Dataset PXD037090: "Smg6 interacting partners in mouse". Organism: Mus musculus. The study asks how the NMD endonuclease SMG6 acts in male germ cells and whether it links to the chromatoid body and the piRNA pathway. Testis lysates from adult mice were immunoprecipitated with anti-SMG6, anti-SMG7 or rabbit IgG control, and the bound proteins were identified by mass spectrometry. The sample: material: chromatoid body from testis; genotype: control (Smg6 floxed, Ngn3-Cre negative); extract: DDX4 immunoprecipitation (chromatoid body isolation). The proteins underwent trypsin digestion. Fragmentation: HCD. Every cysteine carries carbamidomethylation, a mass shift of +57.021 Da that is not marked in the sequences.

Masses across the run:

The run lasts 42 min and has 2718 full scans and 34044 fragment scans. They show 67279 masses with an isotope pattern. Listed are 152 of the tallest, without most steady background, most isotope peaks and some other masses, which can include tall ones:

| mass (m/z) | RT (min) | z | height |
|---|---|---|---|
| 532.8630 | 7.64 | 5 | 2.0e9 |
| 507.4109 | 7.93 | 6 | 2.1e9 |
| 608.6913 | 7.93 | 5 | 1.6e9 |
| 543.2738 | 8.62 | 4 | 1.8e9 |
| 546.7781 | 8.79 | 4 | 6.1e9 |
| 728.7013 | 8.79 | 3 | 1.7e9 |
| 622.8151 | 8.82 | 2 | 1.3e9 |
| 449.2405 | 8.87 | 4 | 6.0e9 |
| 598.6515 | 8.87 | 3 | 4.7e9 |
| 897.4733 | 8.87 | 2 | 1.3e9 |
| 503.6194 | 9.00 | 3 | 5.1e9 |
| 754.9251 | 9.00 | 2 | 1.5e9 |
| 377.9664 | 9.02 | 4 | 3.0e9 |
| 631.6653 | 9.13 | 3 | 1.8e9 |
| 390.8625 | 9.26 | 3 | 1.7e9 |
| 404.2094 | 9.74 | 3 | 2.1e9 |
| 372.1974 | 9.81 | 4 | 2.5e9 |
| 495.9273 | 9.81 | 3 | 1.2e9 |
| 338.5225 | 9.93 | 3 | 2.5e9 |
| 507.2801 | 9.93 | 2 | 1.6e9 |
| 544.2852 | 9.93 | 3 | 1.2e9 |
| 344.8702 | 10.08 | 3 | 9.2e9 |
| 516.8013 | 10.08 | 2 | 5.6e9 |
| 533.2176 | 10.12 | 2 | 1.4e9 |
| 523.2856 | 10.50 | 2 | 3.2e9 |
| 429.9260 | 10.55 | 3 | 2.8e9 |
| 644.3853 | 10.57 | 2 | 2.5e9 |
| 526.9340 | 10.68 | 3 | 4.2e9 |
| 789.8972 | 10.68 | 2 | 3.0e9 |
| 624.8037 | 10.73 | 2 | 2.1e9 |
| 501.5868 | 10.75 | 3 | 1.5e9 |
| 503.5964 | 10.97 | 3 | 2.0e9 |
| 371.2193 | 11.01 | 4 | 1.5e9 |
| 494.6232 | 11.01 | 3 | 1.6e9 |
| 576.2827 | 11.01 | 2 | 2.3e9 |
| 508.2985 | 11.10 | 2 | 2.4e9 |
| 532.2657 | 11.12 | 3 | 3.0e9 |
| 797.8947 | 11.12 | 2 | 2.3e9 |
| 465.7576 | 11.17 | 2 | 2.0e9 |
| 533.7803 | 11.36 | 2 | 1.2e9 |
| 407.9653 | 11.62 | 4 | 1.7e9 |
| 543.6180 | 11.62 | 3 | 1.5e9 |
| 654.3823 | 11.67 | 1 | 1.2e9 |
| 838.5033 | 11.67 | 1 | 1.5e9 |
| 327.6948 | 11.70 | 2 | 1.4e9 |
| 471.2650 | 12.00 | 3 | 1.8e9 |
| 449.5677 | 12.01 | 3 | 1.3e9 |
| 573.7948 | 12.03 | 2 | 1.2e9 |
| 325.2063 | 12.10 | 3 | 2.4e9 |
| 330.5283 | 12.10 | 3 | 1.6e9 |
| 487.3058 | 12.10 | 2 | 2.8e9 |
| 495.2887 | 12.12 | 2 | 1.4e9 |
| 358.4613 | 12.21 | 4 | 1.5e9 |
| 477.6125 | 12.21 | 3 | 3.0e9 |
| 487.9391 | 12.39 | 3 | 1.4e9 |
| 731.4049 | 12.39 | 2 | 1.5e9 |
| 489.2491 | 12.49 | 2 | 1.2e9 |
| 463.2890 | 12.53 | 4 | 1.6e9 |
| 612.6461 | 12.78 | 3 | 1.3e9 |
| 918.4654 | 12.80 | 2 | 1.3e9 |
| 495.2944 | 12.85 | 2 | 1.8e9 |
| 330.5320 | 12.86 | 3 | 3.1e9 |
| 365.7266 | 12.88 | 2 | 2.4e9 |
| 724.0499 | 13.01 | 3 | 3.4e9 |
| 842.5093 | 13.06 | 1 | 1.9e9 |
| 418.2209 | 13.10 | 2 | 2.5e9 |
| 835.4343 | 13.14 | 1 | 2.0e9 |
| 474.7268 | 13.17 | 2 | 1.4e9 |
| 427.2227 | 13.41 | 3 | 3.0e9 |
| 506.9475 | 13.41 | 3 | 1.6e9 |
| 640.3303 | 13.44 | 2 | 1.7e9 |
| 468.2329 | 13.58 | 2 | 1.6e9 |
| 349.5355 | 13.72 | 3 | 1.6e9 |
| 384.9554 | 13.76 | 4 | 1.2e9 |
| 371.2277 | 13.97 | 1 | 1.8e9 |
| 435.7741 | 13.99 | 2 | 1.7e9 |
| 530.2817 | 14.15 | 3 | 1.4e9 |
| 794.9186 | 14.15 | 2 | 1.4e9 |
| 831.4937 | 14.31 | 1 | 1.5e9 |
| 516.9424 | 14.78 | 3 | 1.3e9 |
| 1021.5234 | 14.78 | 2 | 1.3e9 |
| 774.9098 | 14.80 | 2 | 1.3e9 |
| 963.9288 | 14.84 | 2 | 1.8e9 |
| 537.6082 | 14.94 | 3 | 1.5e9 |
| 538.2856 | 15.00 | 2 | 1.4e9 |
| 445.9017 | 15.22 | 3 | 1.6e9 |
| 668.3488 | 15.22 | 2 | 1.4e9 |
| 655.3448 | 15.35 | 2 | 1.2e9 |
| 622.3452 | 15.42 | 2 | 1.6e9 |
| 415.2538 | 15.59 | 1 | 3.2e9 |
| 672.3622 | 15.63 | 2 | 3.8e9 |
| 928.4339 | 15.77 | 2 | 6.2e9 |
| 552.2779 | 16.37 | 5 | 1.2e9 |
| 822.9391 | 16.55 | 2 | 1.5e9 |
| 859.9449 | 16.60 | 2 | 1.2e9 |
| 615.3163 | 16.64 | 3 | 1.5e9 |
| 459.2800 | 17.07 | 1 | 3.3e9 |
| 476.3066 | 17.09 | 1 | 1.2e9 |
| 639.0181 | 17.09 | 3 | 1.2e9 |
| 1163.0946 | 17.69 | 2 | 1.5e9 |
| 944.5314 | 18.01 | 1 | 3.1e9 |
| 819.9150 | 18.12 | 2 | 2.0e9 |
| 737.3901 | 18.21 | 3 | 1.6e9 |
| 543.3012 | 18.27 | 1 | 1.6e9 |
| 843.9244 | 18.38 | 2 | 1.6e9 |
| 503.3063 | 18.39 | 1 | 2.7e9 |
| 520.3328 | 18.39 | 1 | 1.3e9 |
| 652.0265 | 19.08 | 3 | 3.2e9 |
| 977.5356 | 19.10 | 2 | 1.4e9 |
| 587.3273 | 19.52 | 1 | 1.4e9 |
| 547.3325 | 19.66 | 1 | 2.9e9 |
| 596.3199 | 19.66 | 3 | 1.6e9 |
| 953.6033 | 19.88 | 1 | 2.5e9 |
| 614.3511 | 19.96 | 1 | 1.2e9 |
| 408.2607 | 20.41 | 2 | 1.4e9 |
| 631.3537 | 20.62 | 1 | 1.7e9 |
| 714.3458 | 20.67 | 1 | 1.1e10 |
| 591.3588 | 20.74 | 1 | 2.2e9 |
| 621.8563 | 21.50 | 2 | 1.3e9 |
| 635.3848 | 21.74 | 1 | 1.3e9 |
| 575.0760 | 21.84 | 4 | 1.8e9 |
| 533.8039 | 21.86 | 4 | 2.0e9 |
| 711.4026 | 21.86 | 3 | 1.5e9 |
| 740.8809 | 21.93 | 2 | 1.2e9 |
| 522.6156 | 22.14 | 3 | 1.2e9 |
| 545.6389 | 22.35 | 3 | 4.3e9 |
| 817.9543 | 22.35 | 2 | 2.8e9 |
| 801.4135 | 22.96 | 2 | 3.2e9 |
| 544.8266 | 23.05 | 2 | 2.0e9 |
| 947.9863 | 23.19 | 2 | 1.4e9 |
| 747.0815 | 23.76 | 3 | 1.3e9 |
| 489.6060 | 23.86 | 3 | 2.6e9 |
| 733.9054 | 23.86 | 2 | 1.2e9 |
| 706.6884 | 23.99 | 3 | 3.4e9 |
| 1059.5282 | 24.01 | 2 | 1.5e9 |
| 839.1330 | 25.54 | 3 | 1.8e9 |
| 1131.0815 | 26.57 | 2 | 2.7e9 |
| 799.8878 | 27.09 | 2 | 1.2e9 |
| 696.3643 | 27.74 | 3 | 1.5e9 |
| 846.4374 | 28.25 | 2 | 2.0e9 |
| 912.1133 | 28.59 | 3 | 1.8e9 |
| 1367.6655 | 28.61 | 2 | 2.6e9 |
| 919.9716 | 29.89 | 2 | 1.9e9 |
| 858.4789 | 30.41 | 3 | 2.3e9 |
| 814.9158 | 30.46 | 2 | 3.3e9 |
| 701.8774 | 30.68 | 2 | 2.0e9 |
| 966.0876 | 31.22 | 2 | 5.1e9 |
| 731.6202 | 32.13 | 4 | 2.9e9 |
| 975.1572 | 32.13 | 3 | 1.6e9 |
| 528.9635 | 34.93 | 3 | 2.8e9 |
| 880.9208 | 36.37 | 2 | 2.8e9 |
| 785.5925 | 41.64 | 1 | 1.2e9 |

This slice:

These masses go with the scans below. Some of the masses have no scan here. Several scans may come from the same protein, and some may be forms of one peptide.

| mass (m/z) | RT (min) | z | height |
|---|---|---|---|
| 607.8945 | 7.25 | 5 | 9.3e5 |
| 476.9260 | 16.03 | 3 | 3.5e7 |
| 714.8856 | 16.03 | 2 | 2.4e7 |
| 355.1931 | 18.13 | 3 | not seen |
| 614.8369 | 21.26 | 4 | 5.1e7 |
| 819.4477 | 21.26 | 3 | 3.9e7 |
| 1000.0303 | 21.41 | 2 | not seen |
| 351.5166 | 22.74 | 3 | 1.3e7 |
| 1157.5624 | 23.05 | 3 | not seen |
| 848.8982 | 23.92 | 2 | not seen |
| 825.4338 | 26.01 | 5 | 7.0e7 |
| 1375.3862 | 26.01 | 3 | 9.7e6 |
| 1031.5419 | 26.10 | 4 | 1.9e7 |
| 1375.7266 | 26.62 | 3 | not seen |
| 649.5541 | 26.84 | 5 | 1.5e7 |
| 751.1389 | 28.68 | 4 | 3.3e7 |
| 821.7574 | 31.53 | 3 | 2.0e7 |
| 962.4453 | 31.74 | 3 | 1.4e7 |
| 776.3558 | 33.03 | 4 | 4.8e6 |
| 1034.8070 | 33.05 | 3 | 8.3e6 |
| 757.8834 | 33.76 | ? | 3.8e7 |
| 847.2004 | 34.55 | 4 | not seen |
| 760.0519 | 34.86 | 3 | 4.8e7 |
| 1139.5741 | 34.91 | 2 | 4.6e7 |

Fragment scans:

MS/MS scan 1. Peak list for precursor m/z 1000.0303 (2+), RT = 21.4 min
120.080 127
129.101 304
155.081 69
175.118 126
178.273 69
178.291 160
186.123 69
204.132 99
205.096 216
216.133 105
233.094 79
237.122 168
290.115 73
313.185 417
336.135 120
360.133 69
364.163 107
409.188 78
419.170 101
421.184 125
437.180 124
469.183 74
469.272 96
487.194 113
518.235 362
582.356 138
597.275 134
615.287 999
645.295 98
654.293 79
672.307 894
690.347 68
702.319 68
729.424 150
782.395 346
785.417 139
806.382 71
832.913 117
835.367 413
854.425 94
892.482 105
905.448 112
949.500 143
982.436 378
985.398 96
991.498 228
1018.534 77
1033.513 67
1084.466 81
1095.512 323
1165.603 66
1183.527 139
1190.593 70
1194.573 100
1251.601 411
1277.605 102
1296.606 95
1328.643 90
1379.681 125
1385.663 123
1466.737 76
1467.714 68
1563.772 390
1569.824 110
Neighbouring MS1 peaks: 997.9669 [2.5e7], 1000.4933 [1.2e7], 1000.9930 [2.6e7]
Candidates:
1. MGIQPPKGVLLYGPPGCSK (prob. 0.60)
2. other (prob. 0.40)
From: ATPase family gene 2 protein homolog A (Afg2a, Q3UMC0), if the peptide is right
Fragment ions:
129.101  y1-H2O
216.133  y2-H2O
645.295  y6
702.319  y7
785.417  y15²⁺
991.498  parent-NH3²⁺
1569.824  y15

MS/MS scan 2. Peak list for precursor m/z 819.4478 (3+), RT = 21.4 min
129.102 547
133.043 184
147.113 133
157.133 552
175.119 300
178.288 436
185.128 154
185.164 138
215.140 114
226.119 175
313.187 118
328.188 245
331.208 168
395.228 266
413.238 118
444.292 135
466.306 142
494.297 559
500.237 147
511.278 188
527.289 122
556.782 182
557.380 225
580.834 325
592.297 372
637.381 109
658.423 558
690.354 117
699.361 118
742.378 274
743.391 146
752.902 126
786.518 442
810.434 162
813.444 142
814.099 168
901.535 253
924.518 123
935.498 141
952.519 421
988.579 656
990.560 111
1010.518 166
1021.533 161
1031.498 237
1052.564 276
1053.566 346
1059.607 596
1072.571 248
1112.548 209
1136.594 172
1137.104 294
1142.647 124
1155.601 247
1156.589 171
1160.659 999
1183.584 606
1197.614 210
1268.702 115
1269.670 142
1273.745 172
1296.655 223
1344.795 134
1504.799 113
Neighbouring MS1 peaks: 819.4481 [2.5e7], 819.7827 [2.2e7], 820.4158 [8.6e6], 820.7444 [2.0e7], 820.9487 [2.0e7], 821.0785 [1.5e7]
Candidates:
1. AIQGTRDPICAITASDKTLIVGR (prob. 0.99)
From: WD repeat-containing protein 35 (Wdr35, Q8BND3)
Fragment ions:
133.043  C(cam) immonium
157.133  a2
175.119  y1
185.128  b2
215.140  int(IT)
313.187  b3
331.208  y3
444.292  y4
556.782  b10²⁺
557.380  y5
580.834  y11²⁺
592.297  b11²⁺
637.381  y12²⁺
658.423  y6
690.354  b13-H2O²⁺
699.361  b13²⁺
742.378  b7
752.902  y14²⁺
786.518  y7
813.444  parent-H2O³⁺
901.535  y8
924.518  a9
935.498  b9-NH3
952.519  b9
988.579  y9
1059.607  y10
1072.571  y20²⁺
1112.548  b10
1136.594  y21²⁺
1137.104  y21²⁺ M+1
1142.647  y11-H2O
1160.659  y11
1183.584  b11
1273.745  y12
1296.655  b12
1344.795  y13
1504.799  y14

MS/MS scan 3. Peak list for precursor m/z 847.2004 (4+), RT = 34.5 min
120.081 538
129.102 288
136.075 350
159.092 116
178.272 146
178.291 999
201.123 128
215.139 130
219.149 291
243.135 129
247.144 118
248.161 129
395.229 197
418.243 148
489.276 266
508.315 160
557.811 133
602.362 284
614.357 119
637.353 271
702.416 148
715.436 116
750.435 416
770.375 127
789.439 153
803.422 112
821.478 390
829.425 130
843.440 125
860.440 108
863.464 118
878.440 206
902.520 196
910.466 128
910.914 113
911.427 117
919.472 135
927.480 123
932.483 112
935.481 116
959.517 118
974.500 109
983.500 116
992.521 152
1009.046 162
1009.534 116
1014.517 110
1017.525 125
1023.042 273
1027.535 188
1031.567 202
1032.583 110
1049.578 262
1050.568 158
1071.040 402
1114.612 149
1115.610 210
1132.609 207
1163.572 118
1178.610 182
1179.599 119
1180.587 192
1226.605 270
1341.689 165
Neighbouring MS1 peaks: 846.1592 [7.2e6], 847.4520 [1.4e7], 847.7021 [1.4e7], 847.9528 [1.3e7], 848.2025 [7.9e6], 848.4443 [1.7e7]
Candidates:
1. AFIKLESLETLSAEQKQQYEDLALEIFTK (prob. 0.99)
From: WD repeat-containing protein 35 (Wdr35, Q8BND3)
Fragment ions:
120.081  F immonium
129.102  y1-H2O
136.075  Y immonium
201.123  int(SL)
215.139  int(TL)
243.135  int(LE)
248.161  y2
395.229  y3
508.315  y4
557.811  b10-H2O²⁺
614.357  b11-H2O²⁺
637.353  y5
702.416  b6
750.435  y6
789.439  b7
821.478  y7
863.464  y14²⁺
902.520  b8
927.480  y15²⁺
983.500  y16-NH3²⁺
1014.517  b18-NH3²⁺
1023.042  b18²⁺
1027.535  y17²⁺
1031.567  b9
1049.578  y9
1071.040  y18²⁺
1114.612  b10-H2O
1115.610  b10-NH3
1132.609  b10
1178.610  y10
1226.605  b21²⁺
1341.689  y11

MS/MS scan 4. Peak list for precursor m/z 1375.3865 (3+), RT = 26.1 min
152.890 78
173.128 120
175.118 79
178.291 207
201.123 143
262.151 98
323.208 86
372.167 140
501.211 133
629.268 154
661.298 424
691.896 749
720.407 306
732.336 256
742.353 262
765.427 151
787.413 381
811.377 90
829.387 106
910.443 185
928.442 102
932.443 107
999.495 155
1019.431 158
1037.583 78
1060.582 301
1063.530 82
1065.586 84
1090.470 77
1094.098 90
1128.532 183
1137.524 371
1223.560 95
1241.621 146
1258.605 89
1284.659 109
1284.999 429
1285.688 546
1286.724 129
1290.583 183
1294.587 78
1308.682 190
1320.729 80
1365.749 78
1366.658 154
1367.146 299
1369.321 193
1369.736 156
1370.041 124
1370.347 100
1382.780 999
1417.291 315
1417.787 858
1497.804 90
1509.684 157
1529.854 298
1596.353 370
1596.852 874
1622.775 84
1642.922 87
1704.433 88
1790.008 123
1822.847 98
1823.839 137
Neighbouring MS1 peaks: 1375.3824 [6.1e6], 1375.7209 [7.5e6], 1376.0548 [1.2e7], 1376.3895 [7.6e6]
Candidates:
1. TVAPSTCSKPTCPPPELLGGPSVFIFPPKPKDTLMISR at M+1 (prob. 0.90)
Fragment ions:
173.128  a2
175.118  y1
201.123  b2
262.151  y2
323.208  int(PPK)
661.298  int(PSTCSK)
691.896  y12²⁺
720.407  y6
765.427  y13²⁺
932.443  b9
1060.582  y9
1065.586  y19²⁺
1094.098  y20²⁺
1284.659  y35³⁺
1284.999  y35³⁺ M+1
1290.583  b12
1365.749  y12-NH3
1382.780  y12
1417.291  y26²⁺
1417.787  y26²⁺ M+1
1529.854  y13
1596.353  y29²⁺
1596.852  y29²⁺ M+1
1642.922  y14
1790.008  y15
1823.839  b17

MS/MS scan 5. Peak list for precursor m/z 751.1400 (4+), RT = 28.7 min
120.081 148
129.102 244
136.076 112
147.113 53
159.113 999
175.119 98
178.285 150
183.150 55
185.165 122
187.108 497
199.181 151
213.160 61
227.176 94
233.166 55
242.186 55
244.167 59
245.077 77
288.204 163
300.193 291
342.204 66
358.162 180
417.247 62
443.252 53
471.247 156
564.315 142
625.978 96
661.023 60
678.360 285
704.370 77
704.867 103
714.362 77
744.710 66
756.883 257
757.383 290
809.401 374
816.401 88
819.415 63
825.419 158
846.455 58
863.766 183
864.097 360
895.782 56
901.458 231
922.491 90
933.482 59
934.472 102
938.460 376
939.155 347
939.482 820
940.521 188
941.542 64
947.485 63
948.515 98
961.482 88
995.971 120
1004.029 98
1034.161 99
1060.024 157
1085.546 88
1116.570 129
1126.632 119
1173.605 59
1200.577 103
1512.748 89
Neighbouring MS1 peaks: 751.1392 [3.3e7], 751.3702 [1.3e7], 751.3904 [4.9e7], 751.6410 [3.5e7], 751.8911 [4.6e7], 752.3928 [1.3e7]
Candidates:
1. SVLLDEILKDPEHPSKDYIMNFEIR (prob. 0.99)
From: WD repeat-containing protein 35 (Wdr35, Q8BND3)
Fragment ions:
120.081  F immonium
136.076  Y immonium
159.113  a2
175.119  y1
185.165  int(VL-CO)
187.108  b2
199.181  int(LL-CO)
213.160  int(VL)
227.176  int(LL)
242.186  int(LK)
245.077  int(DE)
288.204  y2
300.193  b3
342.204  int(LLD)
358.162  int(LDE)
417.247  y3
471.247  int(LLDE)
564.315  y4
625.978  y15³⁺
678.360  y5
744.710  y18³⁺
756.883  y12²⁺
757.383  y12²⁺ M+1
809.401  y6
816.401  y13-H2O²⁺
825.419  y13²⁺
863.766  y21³⁺
864.097  y21³⁺ M+1
901.458  y22³⁺
922.491  y7
938.460  y15²⁺
939.155  y23³⁺
939.482  y23³⁺ M+1
995.971  y16²⁺
1060.024  y17²⁺
1085.546  y8
1116.570  y18²⁺
1126.632  b10
1200.577  y9
1512.748  y12

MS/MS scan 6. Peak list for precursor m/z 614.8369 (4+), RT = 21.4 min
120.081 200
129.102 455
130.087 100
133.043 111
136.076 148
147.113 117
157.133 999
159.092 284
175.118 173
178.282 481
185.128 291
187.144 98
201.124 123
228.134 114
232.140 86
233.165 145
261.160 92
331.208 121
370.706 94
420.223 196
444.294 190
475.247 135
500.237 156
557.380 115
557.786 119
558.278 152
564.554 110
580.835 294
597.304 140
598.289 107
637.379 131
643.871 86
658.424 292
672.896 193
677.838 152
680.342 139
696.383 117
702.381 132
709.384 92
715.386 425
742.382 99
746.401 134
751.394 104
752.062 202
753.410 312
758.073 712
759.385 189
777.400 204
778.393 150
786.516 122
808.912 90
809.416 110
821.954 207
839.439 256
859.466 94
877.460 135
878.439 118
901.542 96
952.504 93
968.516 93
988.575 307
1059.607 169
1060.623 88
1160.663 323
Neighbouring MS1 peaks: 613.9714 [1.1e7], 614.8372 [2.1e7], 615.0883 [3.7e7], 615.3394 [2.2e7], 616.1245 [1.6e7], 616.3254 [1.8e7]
The same neutral mass as scan 2, at another charge and at about the same time. Recurring here: scan 2's y6, y7, y8, y9, y10, y11, y11²⁺ and y12²⁺.
Candidates:
1. AIQGTRDPICAITASDKTLIVGR (prob. 0.99)
From: WD repeat-containing protein 35 (Wdr35, Q8BND3)
Fragment ions:
133.043  C(cam) immonium
157.133  a2
175.118  y1
185.128  b2
232.140  y2
331.208  y3
420.223  b8²⁺
444.294  y4
557.380  y5
580.835  y11²⁺
637.379  y12²⁺
658.424  y6
672.896  y13²⁺
696.383  y19³⁺
709.384  b20³⁺
715.386  y20³⁺
742.382  b7
758.073  y21³⁺
778.393  b15²⁺
786.516  y7
839.439  b8
901.542  y8
988.575  y9
1059.607  y10
1160.663  y11

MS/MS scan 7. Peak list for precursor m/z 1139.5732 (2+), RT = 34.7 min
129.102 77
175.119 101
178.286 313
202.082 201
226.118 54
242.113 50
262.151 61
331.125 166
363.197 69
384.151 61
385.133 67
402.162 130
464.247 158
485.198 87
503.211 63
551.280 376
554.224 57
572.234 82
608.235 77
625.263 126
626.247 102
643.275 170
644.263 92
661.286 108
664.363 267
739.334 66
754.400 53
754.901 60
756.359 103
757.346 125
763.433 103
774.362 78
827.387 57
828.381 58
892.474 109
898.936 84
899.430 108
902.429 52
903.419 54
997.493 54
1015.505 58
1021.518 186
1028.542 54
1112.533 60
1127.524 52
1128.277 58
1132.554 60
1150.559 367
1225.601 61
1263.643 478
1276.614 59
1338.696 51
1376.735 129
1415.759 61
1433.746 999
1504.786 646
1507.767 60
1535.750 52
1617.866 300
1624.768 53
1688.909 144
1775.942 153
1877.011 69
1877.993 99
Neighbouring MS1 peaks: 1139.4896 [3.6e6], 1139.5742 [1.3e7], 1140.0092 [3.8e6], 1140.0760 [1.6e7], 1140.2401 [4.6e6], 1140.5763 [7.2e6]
Candidates:
1. NSEATSALAGLLEEEVLSTTSR (prob. 0.99)
From: WD repeat-containing protein 35 (Wdr35, Q8BND3)
Fragment ions:
175.119  y1
202.082  b2
262.151  y2
331.125  b3
363.197  y3
384.151  b4-H2O
385.133  b4-NH3
402.162  b4
464.247  y4
485.198  b5-H2O
503.211  b5
551.280  y5
572.234  b6-H2O
643.275  b7-H2O
661.286  b7
664.363  y6
756.359  b8-H2O
763.433  y7
774.362  b8
827.387  b9-H2O
828.381  b9-NH3
892.474  y8
902.429  b10
997.493  b11-H2O
1015.505  b11
1021.518  y9
1132.554  y10-H2O
1150.559  y10
1263.643  y11
1376.735  y12
1433.746  y13
1504.786  y14
1617.866  y15
1688.909  y16
1775.942  y17

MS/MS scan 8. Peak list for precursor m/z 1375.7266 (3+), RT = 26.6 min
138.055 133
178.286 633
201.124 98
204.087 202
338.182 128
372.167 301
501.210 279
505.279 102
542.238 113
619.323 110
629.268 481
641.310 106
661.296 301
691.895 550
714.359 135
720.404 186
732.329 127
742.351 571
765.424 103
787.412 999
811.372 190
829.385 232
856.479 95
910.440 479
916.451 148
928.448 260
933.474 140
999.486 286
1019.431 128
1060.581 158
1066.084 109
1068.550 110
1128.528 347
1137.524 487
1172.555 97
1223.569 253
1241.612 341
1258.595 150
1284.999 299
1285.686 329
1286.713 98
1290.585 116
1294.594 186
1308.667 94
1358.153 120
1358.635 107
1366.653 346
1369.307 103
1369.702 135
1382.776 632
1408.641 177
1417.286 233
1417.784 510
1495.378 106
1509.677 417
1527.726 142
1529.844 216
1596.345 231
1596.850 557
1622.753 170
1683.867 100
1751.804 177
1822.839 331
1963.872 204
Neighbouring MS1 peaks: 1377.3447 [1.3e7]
Candidates:
1. TVAPSTCSKPTCPPPELLGGPSVFIFPPKPKDTLMISR at M+2 (prob. 0.60)
2. other (prob. 0.40)
Fragment ions:
201.124  b2
691.895  y12²⁺
720.404  y6
765.424  y13²⁺
1060.581  y9
1290.585  b12
1382.776  y12
1417.286  y26²⁺
1417.784  y26²⁺ M+1
1529.844  y13
1596.345  y29²⁺
1596.850  y29²⁺ M+1

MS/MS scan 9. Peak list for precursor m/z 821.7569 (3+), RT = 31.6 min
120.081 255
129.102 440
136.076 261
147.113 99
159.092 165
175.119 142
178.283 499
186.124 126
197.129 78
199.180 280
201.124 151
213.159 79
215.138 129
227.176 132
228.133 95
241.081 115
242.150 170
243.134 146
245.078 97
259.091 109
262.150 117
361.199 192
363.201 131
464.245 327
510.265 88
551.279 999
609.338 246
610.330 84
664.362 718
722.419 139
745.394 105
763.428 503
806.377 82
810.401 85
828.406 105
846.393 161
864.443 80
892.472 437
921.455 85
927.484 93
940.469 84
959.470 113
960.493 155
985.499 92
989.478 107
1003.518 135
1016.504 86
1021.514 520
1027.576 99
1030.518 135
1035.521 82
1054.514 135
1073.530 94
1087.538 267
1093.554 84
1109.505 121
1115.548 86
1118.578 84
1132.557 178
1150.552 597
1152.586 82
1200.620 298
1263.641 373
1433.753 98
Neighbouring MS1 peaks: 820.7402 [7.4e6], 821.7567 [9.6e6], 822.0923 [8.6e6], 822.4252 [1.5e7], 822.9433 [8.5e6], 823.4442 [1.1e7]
Compared with scan 7, this peptide measures about 185.12 Da heavier. Recurring here: scan 7's y5, y6, y7, y8, y9, y10, y11 and y13. Moved by the same mass: that scan's b7 to 846.393 (b9 here), b8 to 959.470 (b10 here), b10 to 1087.538 (b12 here), b11 to 1200.620 (b13 here).
Candidates:
1. GKNSEATSALAGLLEEEVLSTTSR (prob. 0.99)
From: WD repeat-containing protein 35 (Wdr35, Q8BND3)
Fragment ions:
175.119  y1
186.124  b2
199.180  int(LL-CO)
201.124  int(LS)
213.159  int(VL)
215.138  int(LE-CO)
227.176  int(LL)
241.081  int(EE-H2O)
242.150  int(LAG)
243.134  int(LE)
259.091  int(EE)
262.150  y2
363.201  y3
464.245  y4
551.279  y5
664.362  y6
763.428  y7
846.393  b9
892.472  y8
959.470  b10
1021.514  y9
1030.518  b11
1087.538  b12
1132.557  y10-H2O
1150.552  y10
1200.620  b13
1263.641  y11
1433.753  y13

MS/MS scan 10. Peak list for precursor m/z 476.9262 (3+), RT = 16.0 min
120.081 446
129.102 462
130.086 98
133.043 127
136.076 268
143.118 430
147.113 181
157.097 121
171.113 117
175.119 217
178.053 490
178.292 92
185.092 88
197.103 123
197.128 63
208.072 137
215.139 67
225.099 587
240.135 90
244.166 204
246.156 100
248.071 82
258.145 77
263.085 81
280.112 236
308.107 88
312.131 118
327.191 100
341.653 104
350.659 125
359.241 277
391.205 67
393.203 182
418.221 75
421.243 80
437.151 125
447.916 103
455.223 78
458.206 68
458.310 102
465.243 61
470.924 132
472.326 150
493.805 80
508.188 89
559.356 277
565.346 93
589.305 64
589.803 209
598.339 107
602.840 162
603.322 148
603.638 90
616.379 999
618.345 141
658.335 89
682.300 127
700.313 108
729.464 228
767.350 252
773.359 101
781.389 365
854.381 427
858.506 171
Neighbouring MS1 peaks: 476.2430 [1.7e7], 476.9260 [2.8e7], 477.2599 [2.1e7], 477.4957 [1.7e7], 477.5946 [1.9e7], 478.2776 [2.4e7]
Candidates:
1. SHSMKEIGSLLAR (prob. 0.99)
From: WD repeat-containing protein 35 (Wdr35, Q8BND3)
Fragment ions:
175.119  y1
197.103  a2
225.099  b2
240.135  int(IGS-H2O)
246.156  y2
258.145  int(IGS)
312.131  b3
341.653  b6-H2O²⁺
350.659  b6²⁺
359.241  y3
421.243  y8-NH3²⁺
447.916  y12³⁺
470.924  parent-H2O³⁺
472.326  y4
493.805  y9²⁺
559.356  y5
602.840  y11²⁺
616.379  y6
682.300  b6-H2O
700.313  b6
729.464  y7
858.506  y8
Probable second peptide in the scan: CFEAFDNYHPK [z=3] - y1 147.113, y2 244.166, b2 308.107, b3 437.151, b4 508.188, y5 658.335, y6 773.359

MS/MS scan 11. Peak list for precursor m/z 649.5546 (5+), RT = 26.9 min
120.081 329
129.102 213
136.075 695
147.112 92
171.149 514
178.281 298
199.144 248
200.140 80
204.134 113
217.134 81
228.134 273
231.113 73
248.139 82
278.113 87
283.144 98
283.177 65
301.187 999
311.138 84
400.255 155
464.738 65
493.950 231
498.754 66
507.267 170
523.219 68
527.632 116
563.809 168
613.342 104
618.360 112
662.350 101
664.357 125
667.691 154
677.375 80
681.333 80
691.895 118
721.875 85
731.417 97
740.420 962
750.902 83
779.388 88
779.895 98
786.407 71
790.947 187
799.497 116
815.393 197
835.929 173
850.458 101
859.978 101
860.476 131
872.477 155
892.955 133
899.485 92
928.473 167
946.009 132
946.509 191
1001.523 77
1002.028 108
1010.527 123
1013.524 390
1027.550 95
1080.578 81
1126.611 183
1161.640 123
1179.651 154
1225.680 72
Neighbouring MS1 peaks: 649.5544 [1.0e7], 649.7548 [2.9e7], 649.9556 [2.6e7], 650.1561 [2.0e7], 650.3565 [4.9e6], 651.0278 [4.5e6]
Candidates:
1. VVTQDKDINIVQFYTPFGEHLGTLKVPGK (prob. 0.99)
From: WD repeat-containing protein 35 (Wdr35, Q8BND3)
Fragment ions:
120.081  F immonium
129.102  y1-H2O
136.075  Y immonium
147.112  y1
171.149  a2
199.144  b2
200.140  int(IN-CO)
204.134  y2
228.134  int(IN)
283.144  int(FY-CO)
283.177  y3-H2O
301.187  y3
311.138  int(FY)
400.255  y4
493.950  y14³⁺
498.754  b9-NH3²⁺
507.267  b9²⁺
527.632  y15³⁺
563.809  b10²⁺
613.342  b11²⁺
618.360  y12²⁺
677.375  b12²⁺
681.333  int(PFGEHL)
691.895  y13²⁺
731.417  y14-H2O²⁺
740.420  y14²⁺
750.902  b13²⁺
786.407  b7
790.947  y15²⁺
799.497  y8
872.477  y16²⁺
899.485  b8
946.009  y17²⁺
946.509  y17²⁺ M+1
1001.523  y18-NH3²⁺
1002.028  y18-NH3²⁺ M+1
1013.524  b9
1126.611  b10
1225.680  b11

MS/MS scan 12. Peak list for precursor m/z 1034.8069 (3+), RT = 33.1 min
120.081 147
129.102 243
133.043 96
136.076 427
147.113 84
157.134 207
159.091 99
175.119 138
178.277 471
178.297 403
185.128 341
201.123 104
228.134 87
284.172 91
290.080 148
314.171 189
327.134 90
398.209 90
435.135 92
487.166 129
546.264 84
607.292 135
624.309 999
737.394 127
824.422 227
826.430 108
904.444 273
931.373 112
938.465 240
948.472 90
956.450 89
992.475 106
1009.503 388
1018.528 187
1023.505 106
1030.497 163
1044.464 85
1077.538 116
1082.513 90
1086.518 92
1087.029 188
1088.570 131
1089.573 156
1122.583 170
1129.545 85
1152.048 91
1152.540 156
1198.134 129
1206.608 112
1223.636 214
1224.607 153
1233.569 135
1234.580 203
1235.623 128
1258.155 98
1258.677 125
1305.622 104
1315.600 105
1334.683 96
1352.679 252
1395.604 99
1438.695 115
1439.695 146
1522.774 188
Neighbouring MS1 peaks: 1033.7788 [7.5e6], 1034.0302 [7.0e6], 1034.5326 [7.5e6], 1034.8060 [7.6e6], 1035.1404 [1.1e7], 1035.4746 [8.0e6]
Candidates:
1. LAECYYMLEDYEGLETLANSLPENHK (prob. 0.99)
From: WD repeat-containing protein 35 (Wdr35, Q8BND3)
Fragment ions:
129.102  y1-H2O
133.043  C(cam) immonium
136.076  Y immonium
147.113  y1
157.134  a2
185.128  b2
201.123  int(SL)
284.172  y2
290.080  int(EC)
314.171  b3
327.134  int(YY)
398.209  y3
487.166  int(CYY)
607.292  y5-NH3
624.309  y5
737.394  y6
824.422  y7
826.430  y15²⁺
931.373  b7
938.465  y8
956.450  y17-H2O²⁺
992.475  y9-NH3
1009.503  y9
1044.464  b8
1077.538  y19-H2O²⁺
1086.518  y19²⁺
1122.583  y10
1152.048  y20²⁺
1152.540  y20²⁺ M+1
1206.608  y11-NH3
1223.636  y11
1233.569  y21²⁺
1334.683  y12-H2O
1352.679  y12
1522.774  y14

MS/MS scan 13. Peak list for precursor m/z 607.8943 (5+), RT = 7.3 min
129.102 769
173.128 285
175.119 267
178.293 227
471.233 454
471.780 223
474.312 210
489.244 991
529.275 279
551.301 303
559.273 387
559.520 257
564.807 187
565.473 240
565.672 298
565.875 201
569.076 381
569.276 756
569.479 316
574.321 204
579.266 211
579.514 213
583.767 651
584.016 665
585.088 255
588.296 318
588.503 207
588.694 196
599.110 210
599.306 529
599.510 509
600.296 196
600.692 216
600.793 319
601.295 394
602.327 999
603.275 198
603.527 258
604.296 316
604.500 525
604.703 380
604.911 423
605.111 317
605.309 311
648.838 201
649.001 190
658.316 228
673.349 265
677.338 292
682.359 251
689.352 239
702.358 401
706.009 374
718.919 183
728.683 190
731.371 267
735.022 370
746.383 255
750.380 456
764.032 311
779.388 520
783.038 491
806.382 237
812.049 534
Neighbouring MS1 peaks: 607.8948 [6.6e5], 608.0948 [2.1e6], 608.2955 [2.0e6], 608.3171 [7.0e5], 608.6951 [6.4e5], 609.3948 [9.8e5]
Candidates: none found

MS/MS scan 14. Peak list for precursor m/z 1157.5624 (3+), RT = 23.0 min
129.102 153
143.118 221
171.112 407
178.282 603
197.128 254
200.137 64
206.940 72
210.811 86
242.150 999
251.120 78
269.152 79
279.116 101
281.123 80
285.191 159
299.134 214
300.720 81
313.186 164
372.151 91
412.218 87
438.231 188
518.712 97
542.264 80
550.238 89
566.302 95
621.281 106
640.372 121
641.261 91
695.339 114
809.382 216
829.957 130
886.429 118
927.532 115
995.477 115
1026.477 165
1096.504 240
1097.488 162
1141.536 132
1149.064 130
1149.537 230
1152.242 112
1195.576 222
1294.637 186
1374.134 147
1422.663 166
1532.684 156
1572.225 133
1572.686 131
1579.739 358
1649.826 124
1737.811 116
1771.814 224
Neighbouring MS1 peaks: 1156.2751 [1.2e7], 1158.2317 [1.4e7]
Candidates:
1. GLAAPSNLSMNQNLEGHSGAVQVVTWNEQYQK (prob. 0.90)
From: WD repeat-containing protein 35 (Wdr35, Q8BND3)
Fragment ions:
129.102  y1-H2O
143.118  a2
171.112  b2
242.150  b3
281.123  int(PSN-H2O)
285.191  a4
299.134  int(PSN)
313.186  b4
372.151  int(NEQ)
412.218  int(PSNL)
438.231  y3
566.302  y4
695.339  y5
809.382  y6
995.477  y7
1096.504  y8
1195.576  y9
1294.637  y10
1374.134  y24²⁺
1579.739  y28²⁺
1649.826  y14

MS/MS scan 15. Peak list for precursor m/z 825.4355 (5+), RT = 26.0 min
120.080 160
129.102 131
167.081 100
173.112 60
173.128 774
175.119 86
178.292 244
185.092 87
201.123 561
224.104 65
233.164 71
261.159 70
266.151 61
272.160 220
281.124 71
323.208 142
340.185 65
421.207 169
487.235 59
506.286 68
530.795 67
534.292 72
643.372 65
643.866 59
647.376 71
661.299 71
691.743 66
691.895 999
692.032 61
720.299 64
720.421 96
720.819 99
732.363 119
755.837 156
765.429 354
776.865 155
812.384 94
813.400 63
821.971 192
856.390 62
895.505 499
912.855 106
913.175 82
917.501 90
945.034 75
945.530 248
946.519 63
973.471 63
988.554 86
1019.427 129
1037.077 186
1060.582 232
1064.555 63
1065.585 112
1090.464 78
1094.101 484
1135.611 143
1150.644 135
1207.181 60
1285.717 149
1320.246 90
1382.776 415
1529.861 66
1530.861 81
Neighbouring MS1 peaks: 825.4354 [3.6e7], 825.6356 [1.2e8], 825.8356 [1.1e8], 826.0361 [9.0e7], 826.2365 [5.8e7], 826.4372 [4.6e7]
Candidates:
1. TVAPSTCSKPTCPPPELLGGPSVFIFPPKPKDTLMISR (prob. 0.99)
Fragment ions:
120.080  F immonium
167.081  int(PS-H2O)
173.128  a2
175.119  y1
185.092  int(PS)
201.123  b2
233.164  int(FI-CO)
261.159  int(FI)
272.160  b3
323.208  int(PPK)
340.185  int(PEL)
421.207  int(PPPE)
487.235  int(KPTC)
530.795  y9²⁺
534.292  int(PPPEL)
643.372  y11²⁺
647.376  int(PPPELL)
661.299  int(PSTCSK)
691.895  y12²⁺
765.429  y13²⁺
821.971  y14²⁺
895.505  y15²⁺
912.855  y25³⁺
945.034  y16²⁺
945.530  y8-H2O
988.554  y17²⁺
1037.077  y18²⁺
1060.582  y9
1064.555  y29³⁺
1065.585  y19²⁺
1094.101  y20²⁺
1150.644  y21²⁺
1207.181  y22²⁺
1285.717  y11
1320.246  y24²⁺
1382.776  y12
1529.861  y13
1530.861  y13 M+1

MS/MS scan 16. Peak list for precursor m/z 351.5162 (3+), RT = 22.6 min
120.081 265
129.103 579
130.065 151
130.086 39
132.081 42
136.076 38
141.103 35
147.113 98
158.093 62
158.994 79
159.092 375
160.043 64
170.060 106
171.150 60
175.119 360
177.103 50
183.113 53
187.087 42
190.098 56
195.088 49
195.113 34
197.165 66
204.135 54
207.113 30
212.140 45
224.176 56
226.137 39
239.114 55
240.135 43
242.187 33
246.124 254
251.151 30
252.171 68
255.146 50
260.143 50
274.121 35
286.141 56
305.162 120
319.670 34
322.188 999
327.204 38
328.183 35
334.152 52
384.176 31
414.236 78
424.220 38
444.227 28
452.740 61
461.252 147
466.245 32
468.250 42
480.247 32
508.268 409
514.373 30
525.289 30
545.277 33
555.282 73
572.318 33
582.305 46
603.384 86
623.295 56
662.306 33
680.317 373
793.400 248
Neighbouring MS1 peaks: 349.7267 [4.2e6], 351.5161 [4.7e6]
Candidates:
1. MKLGDWFR (prob. 0.99)
From: WD repeat-containing protein 35 (Wdr35, Q8BND3)
Fragment ions:
120.081  F immonium
158.093  y1-NH3
159.092  W immonium
175.119  y1
207.113  b4-NH3²⁺
242.187  int(KL)
246.124  y3-NH3²⁺
260.143  b2
286.141  int(LGD)
305.162  y2-NH3
322.188  y2
414.236  int(KLGD)
452.740  y7-NH3²⁺
461.252  y7²⁺
508.268  y3
545.277  b5
623.295  y4
662.306  y5-H2O
680.317  y5
793.400  y6

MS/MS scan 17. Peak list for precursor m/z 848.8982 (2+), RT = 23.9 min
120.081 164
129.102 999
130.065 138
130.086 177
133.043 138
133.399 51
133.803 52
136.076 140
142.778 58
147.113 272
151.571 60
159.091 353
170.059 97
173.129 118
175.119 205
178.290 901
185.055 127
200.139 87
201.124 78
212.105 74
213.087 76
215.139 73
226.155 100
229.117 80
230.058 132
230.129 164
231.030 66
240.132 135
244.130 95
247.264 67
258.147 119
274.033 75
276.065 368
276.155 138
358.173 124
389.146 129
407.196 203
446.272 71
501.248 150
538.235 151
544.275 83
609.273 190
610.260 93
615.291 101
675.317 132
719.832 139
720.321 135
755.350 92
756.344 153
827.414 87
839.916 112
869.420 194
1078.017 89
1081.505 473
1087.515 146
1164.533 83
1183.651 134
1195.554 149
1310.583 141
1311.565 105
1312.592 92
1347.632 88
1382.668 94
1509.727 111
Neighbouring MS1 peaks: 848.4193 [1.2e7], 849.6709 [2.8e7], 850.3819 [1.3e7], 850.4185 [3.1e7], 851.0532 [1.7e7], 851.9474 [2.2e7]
Candidates:
1. WAKDNPDLFAMMEK at M+1 (prob. 0.99)
From: WD repeat-containing protein 35 (Wdr35, Q8BND3)
Fragment ions:
120.081  F immonium
129.102  y1-H2O
130.086  y1-NH3
147.113  y1
159.091  W immonium
230.129  a2
258.147  y2-H2O
276.155  y2
358.173  int(KDN)
407.196  y3
501.248  b4
538.235  y4
544.275  b9²⁺
609.273  y5
615.291  b5
675.317  int(PDLFAM)
719.832  y12²⁺
755.350  y13²⁺
756.344  y6
869.420  y7
1081.505  y9
1087.515  b9
1195.554  y10
1310.583  y11
1509.727  y13

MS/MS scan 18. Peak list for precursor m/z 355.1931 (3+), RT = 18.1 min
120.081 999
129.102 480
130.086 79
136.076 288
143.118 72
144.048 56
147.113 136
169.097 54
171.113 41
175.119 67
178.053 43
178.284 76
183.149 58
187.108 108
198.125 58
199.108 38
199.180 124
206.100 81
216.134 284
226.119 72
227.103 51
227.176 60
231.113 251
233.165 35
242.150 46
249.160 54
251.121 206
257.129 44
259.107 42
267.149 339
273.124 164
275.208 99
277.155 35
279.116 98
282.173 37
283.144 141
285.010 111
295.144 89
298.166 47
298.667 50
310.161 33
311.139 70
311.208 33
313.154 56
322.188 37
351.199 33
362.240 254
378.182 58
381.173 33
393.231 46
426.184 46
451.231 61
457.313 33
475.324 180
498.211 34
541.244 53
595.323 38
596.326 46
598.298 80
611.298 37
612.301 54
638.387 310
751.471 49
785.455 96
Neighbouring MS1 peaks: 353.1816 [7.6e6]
Candidates:
1. MFFYLSKK (prob. 0.99)
From: WD repeat-containing protein 35 (Wdr35, Q8BND3)
Fragment ions:
120.081  F immonium
129.102  y1-H2O
130.086  y1-NH3
136.076  Y immonium
147.113  y1
198.125  int(SK-H2O)
216.134  int(SK)
249.160  int(YL-CO)
251.121  a2
267.149  int(FF-CO)
275.208  y2
277.155  int(YL)
279.116  b2
283.144  int(FY-CO)
295.144  int(FF)
311.139  int(FY)
362.240  y3
393.231  y6²⁺
426.184  b3
457.313  y4-H2O
475.324  y4
638.387  y5
785.455  y6

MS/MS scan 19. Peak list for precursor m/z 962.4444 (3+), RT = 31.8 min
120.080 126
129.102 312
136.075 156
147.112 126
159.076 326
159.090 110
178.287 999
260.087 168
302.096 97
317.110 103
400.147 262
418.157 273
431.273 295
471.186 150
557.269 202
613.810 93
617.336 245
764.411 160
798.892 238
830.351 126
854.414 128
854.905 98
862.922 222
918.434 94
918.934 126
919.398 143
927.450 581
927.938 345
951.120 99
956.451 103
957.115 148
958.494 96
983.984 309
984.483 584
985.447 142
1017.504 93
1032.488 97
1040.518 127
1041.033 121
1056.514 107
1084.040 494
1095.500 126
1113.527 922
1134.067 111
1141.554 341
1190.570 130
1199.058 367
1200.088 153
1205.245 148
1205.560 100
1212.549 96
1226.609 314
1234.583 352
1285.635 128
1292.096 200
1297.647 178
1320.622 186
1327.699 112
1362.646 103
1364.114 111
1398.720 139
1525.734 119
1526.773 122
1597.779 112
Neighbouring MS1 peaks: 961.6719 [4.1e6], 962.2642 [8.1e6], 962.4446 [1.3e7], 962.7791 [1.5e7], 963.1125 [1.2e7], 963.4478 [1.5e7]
Candidates:
1. TGSGDADDSLLEQANNAIGEYFADRQK (prob. 0.99)
From: WD repeat-containing protein 35 (Wdr35, Q8BND3)
Fragment ions:
120.080  F immonium
129.102  y1-H2O
136.075  Y immonium
147.112  y1
159.076  b2
260.087  int(SGD)
302.096  int(DAD)
317.110  int(GSGD)
400.147  b5-H2O
418.157  b5
431.273  y3
471.186  b6-H2O
557.269  y9²⁺
613.810  y10²⁺
617.336  y5
764.411  y6
798.892  y14²⁺
854.414  y15-NH3²⁺
862.922  y15²⁺
918.434  y16-H2O²⁺
918.934  y16-NH3²⁺
956.451  parent-H2O³⁺
983.984  y17²⁺
984.483  y17²⁺ M+1
1040.518  y18²⁺
1056.514  y8
1084.040  y19²⁺
1113.527  y9
1141.554  y20²⁺
1190.570  y21-NH3²⁺
1199.058  y21²⁺
1226.609  y10
1234.583  y22²⁺
1292.096  y23²⁺
1297.647  y11
1320.622  y24²⁺
1364.114  y25²⁺
1525.734  y13

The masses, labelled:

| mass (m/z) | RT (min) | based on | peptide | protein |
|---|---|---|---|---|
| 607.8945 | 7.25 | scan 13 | unlabelled | - |
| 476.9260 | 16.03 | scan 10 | SHSMKEIGSLLAR | Wdr35 |
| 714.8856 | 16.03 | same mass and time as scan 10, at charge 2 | SHSMKEIGSLLAR | Wdr35 |
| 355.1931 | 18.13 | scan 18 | MFFYLSKK | Wdr35 |
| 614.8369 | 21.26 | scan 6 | AIQGTRDPICAITASDKTLIVGR | Wdr35 |
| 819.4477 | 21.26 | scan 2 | AIQGTRDPICAITASDKTLIVGR | Wdr35 |
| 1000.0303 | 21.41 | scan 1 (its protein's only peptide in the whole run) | MGIQPPKGVLLYGPPGCSK (uncertain) | Afg2a, if the peptide is right (rests on one peptide) |
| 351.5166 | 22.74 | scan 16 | MKLGDWFR | Wdr35 |
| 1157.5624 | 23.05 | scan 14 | GLAAPSNLSMNQNLEGHSGAVQVVTWNEQYQK | Wdr35 |
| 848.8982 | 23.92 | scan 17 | WAKDNPDLFAMMEK at M+1 | Wdr35 |
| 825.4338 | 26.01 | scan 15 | TVAPSTCSKPTCPPPELLGGPSVFIFPPKPKDTLMISR | - |
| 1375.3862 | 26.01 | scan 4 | TVAPSTCSKPTCPPPELLGGPSVFIFPPKPKDTLMISR at M+1 | - |
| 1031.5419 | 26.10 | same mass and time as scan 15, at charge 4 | TVAPSTCSKPTCPPPELLGGPSVFIFPPKPKDTLMISR | - |
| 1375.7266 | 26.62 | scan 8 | TVAPSTCSKPTCPPPELLGGPSVFIFPPKPKDTLMISR at M+2 (uncertain) | - |
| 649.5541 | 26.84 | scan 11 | VVTQDKDINIVQFYTPFGEHLGTLKVPGK | Wdr35 |
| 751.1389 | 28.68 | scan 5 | SVLLDEILKDPEHPSKDYIMNFEIR | Wdr35 |
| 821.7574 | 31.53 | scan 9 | GKNSEATSALAGLLEEEVLSTTSR | Wdr35 |
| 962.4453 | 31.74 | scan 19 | TGSGDADDSLLEQANNAIGEYFADRQK | Wdr35 |
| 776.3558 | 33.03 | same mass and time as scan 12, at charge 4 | LAECYYMLEDYEGLETLANSLPENHK | Wdr35 |
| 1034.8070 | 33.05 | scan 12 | LAECYYMLEDYEGLETLANSLPENHK | Wdr35 |
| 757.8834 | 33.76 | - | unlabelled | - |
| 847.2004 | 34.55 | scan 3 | AFIKLESLETLSAEQKQQYEDLALEIFTK | Wdr35 |
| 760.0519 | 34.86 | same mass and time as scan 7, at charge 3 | NSEATSALAGLLEEEVLSTTSR | Wdr35 |
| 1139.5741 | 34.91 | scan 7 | NSEATSALAGLLEEEVLSTTSR | Wdr35 |

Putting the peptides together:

- Scans 2, 3, 5, 6, 7, 9, 10, 11, 12, 14, 16, 17, 18 and 19: 13 peptides of WD repeat-containing protein 35 (Wdr35, Q8BND3). These scans cover residues 1-8, 54-85, 276-304, 499-521, 601-614, 645-669, 775-782, 789-815, 832-857, 907-919, 995-1018 and 1087-1115 of its 1181 residues.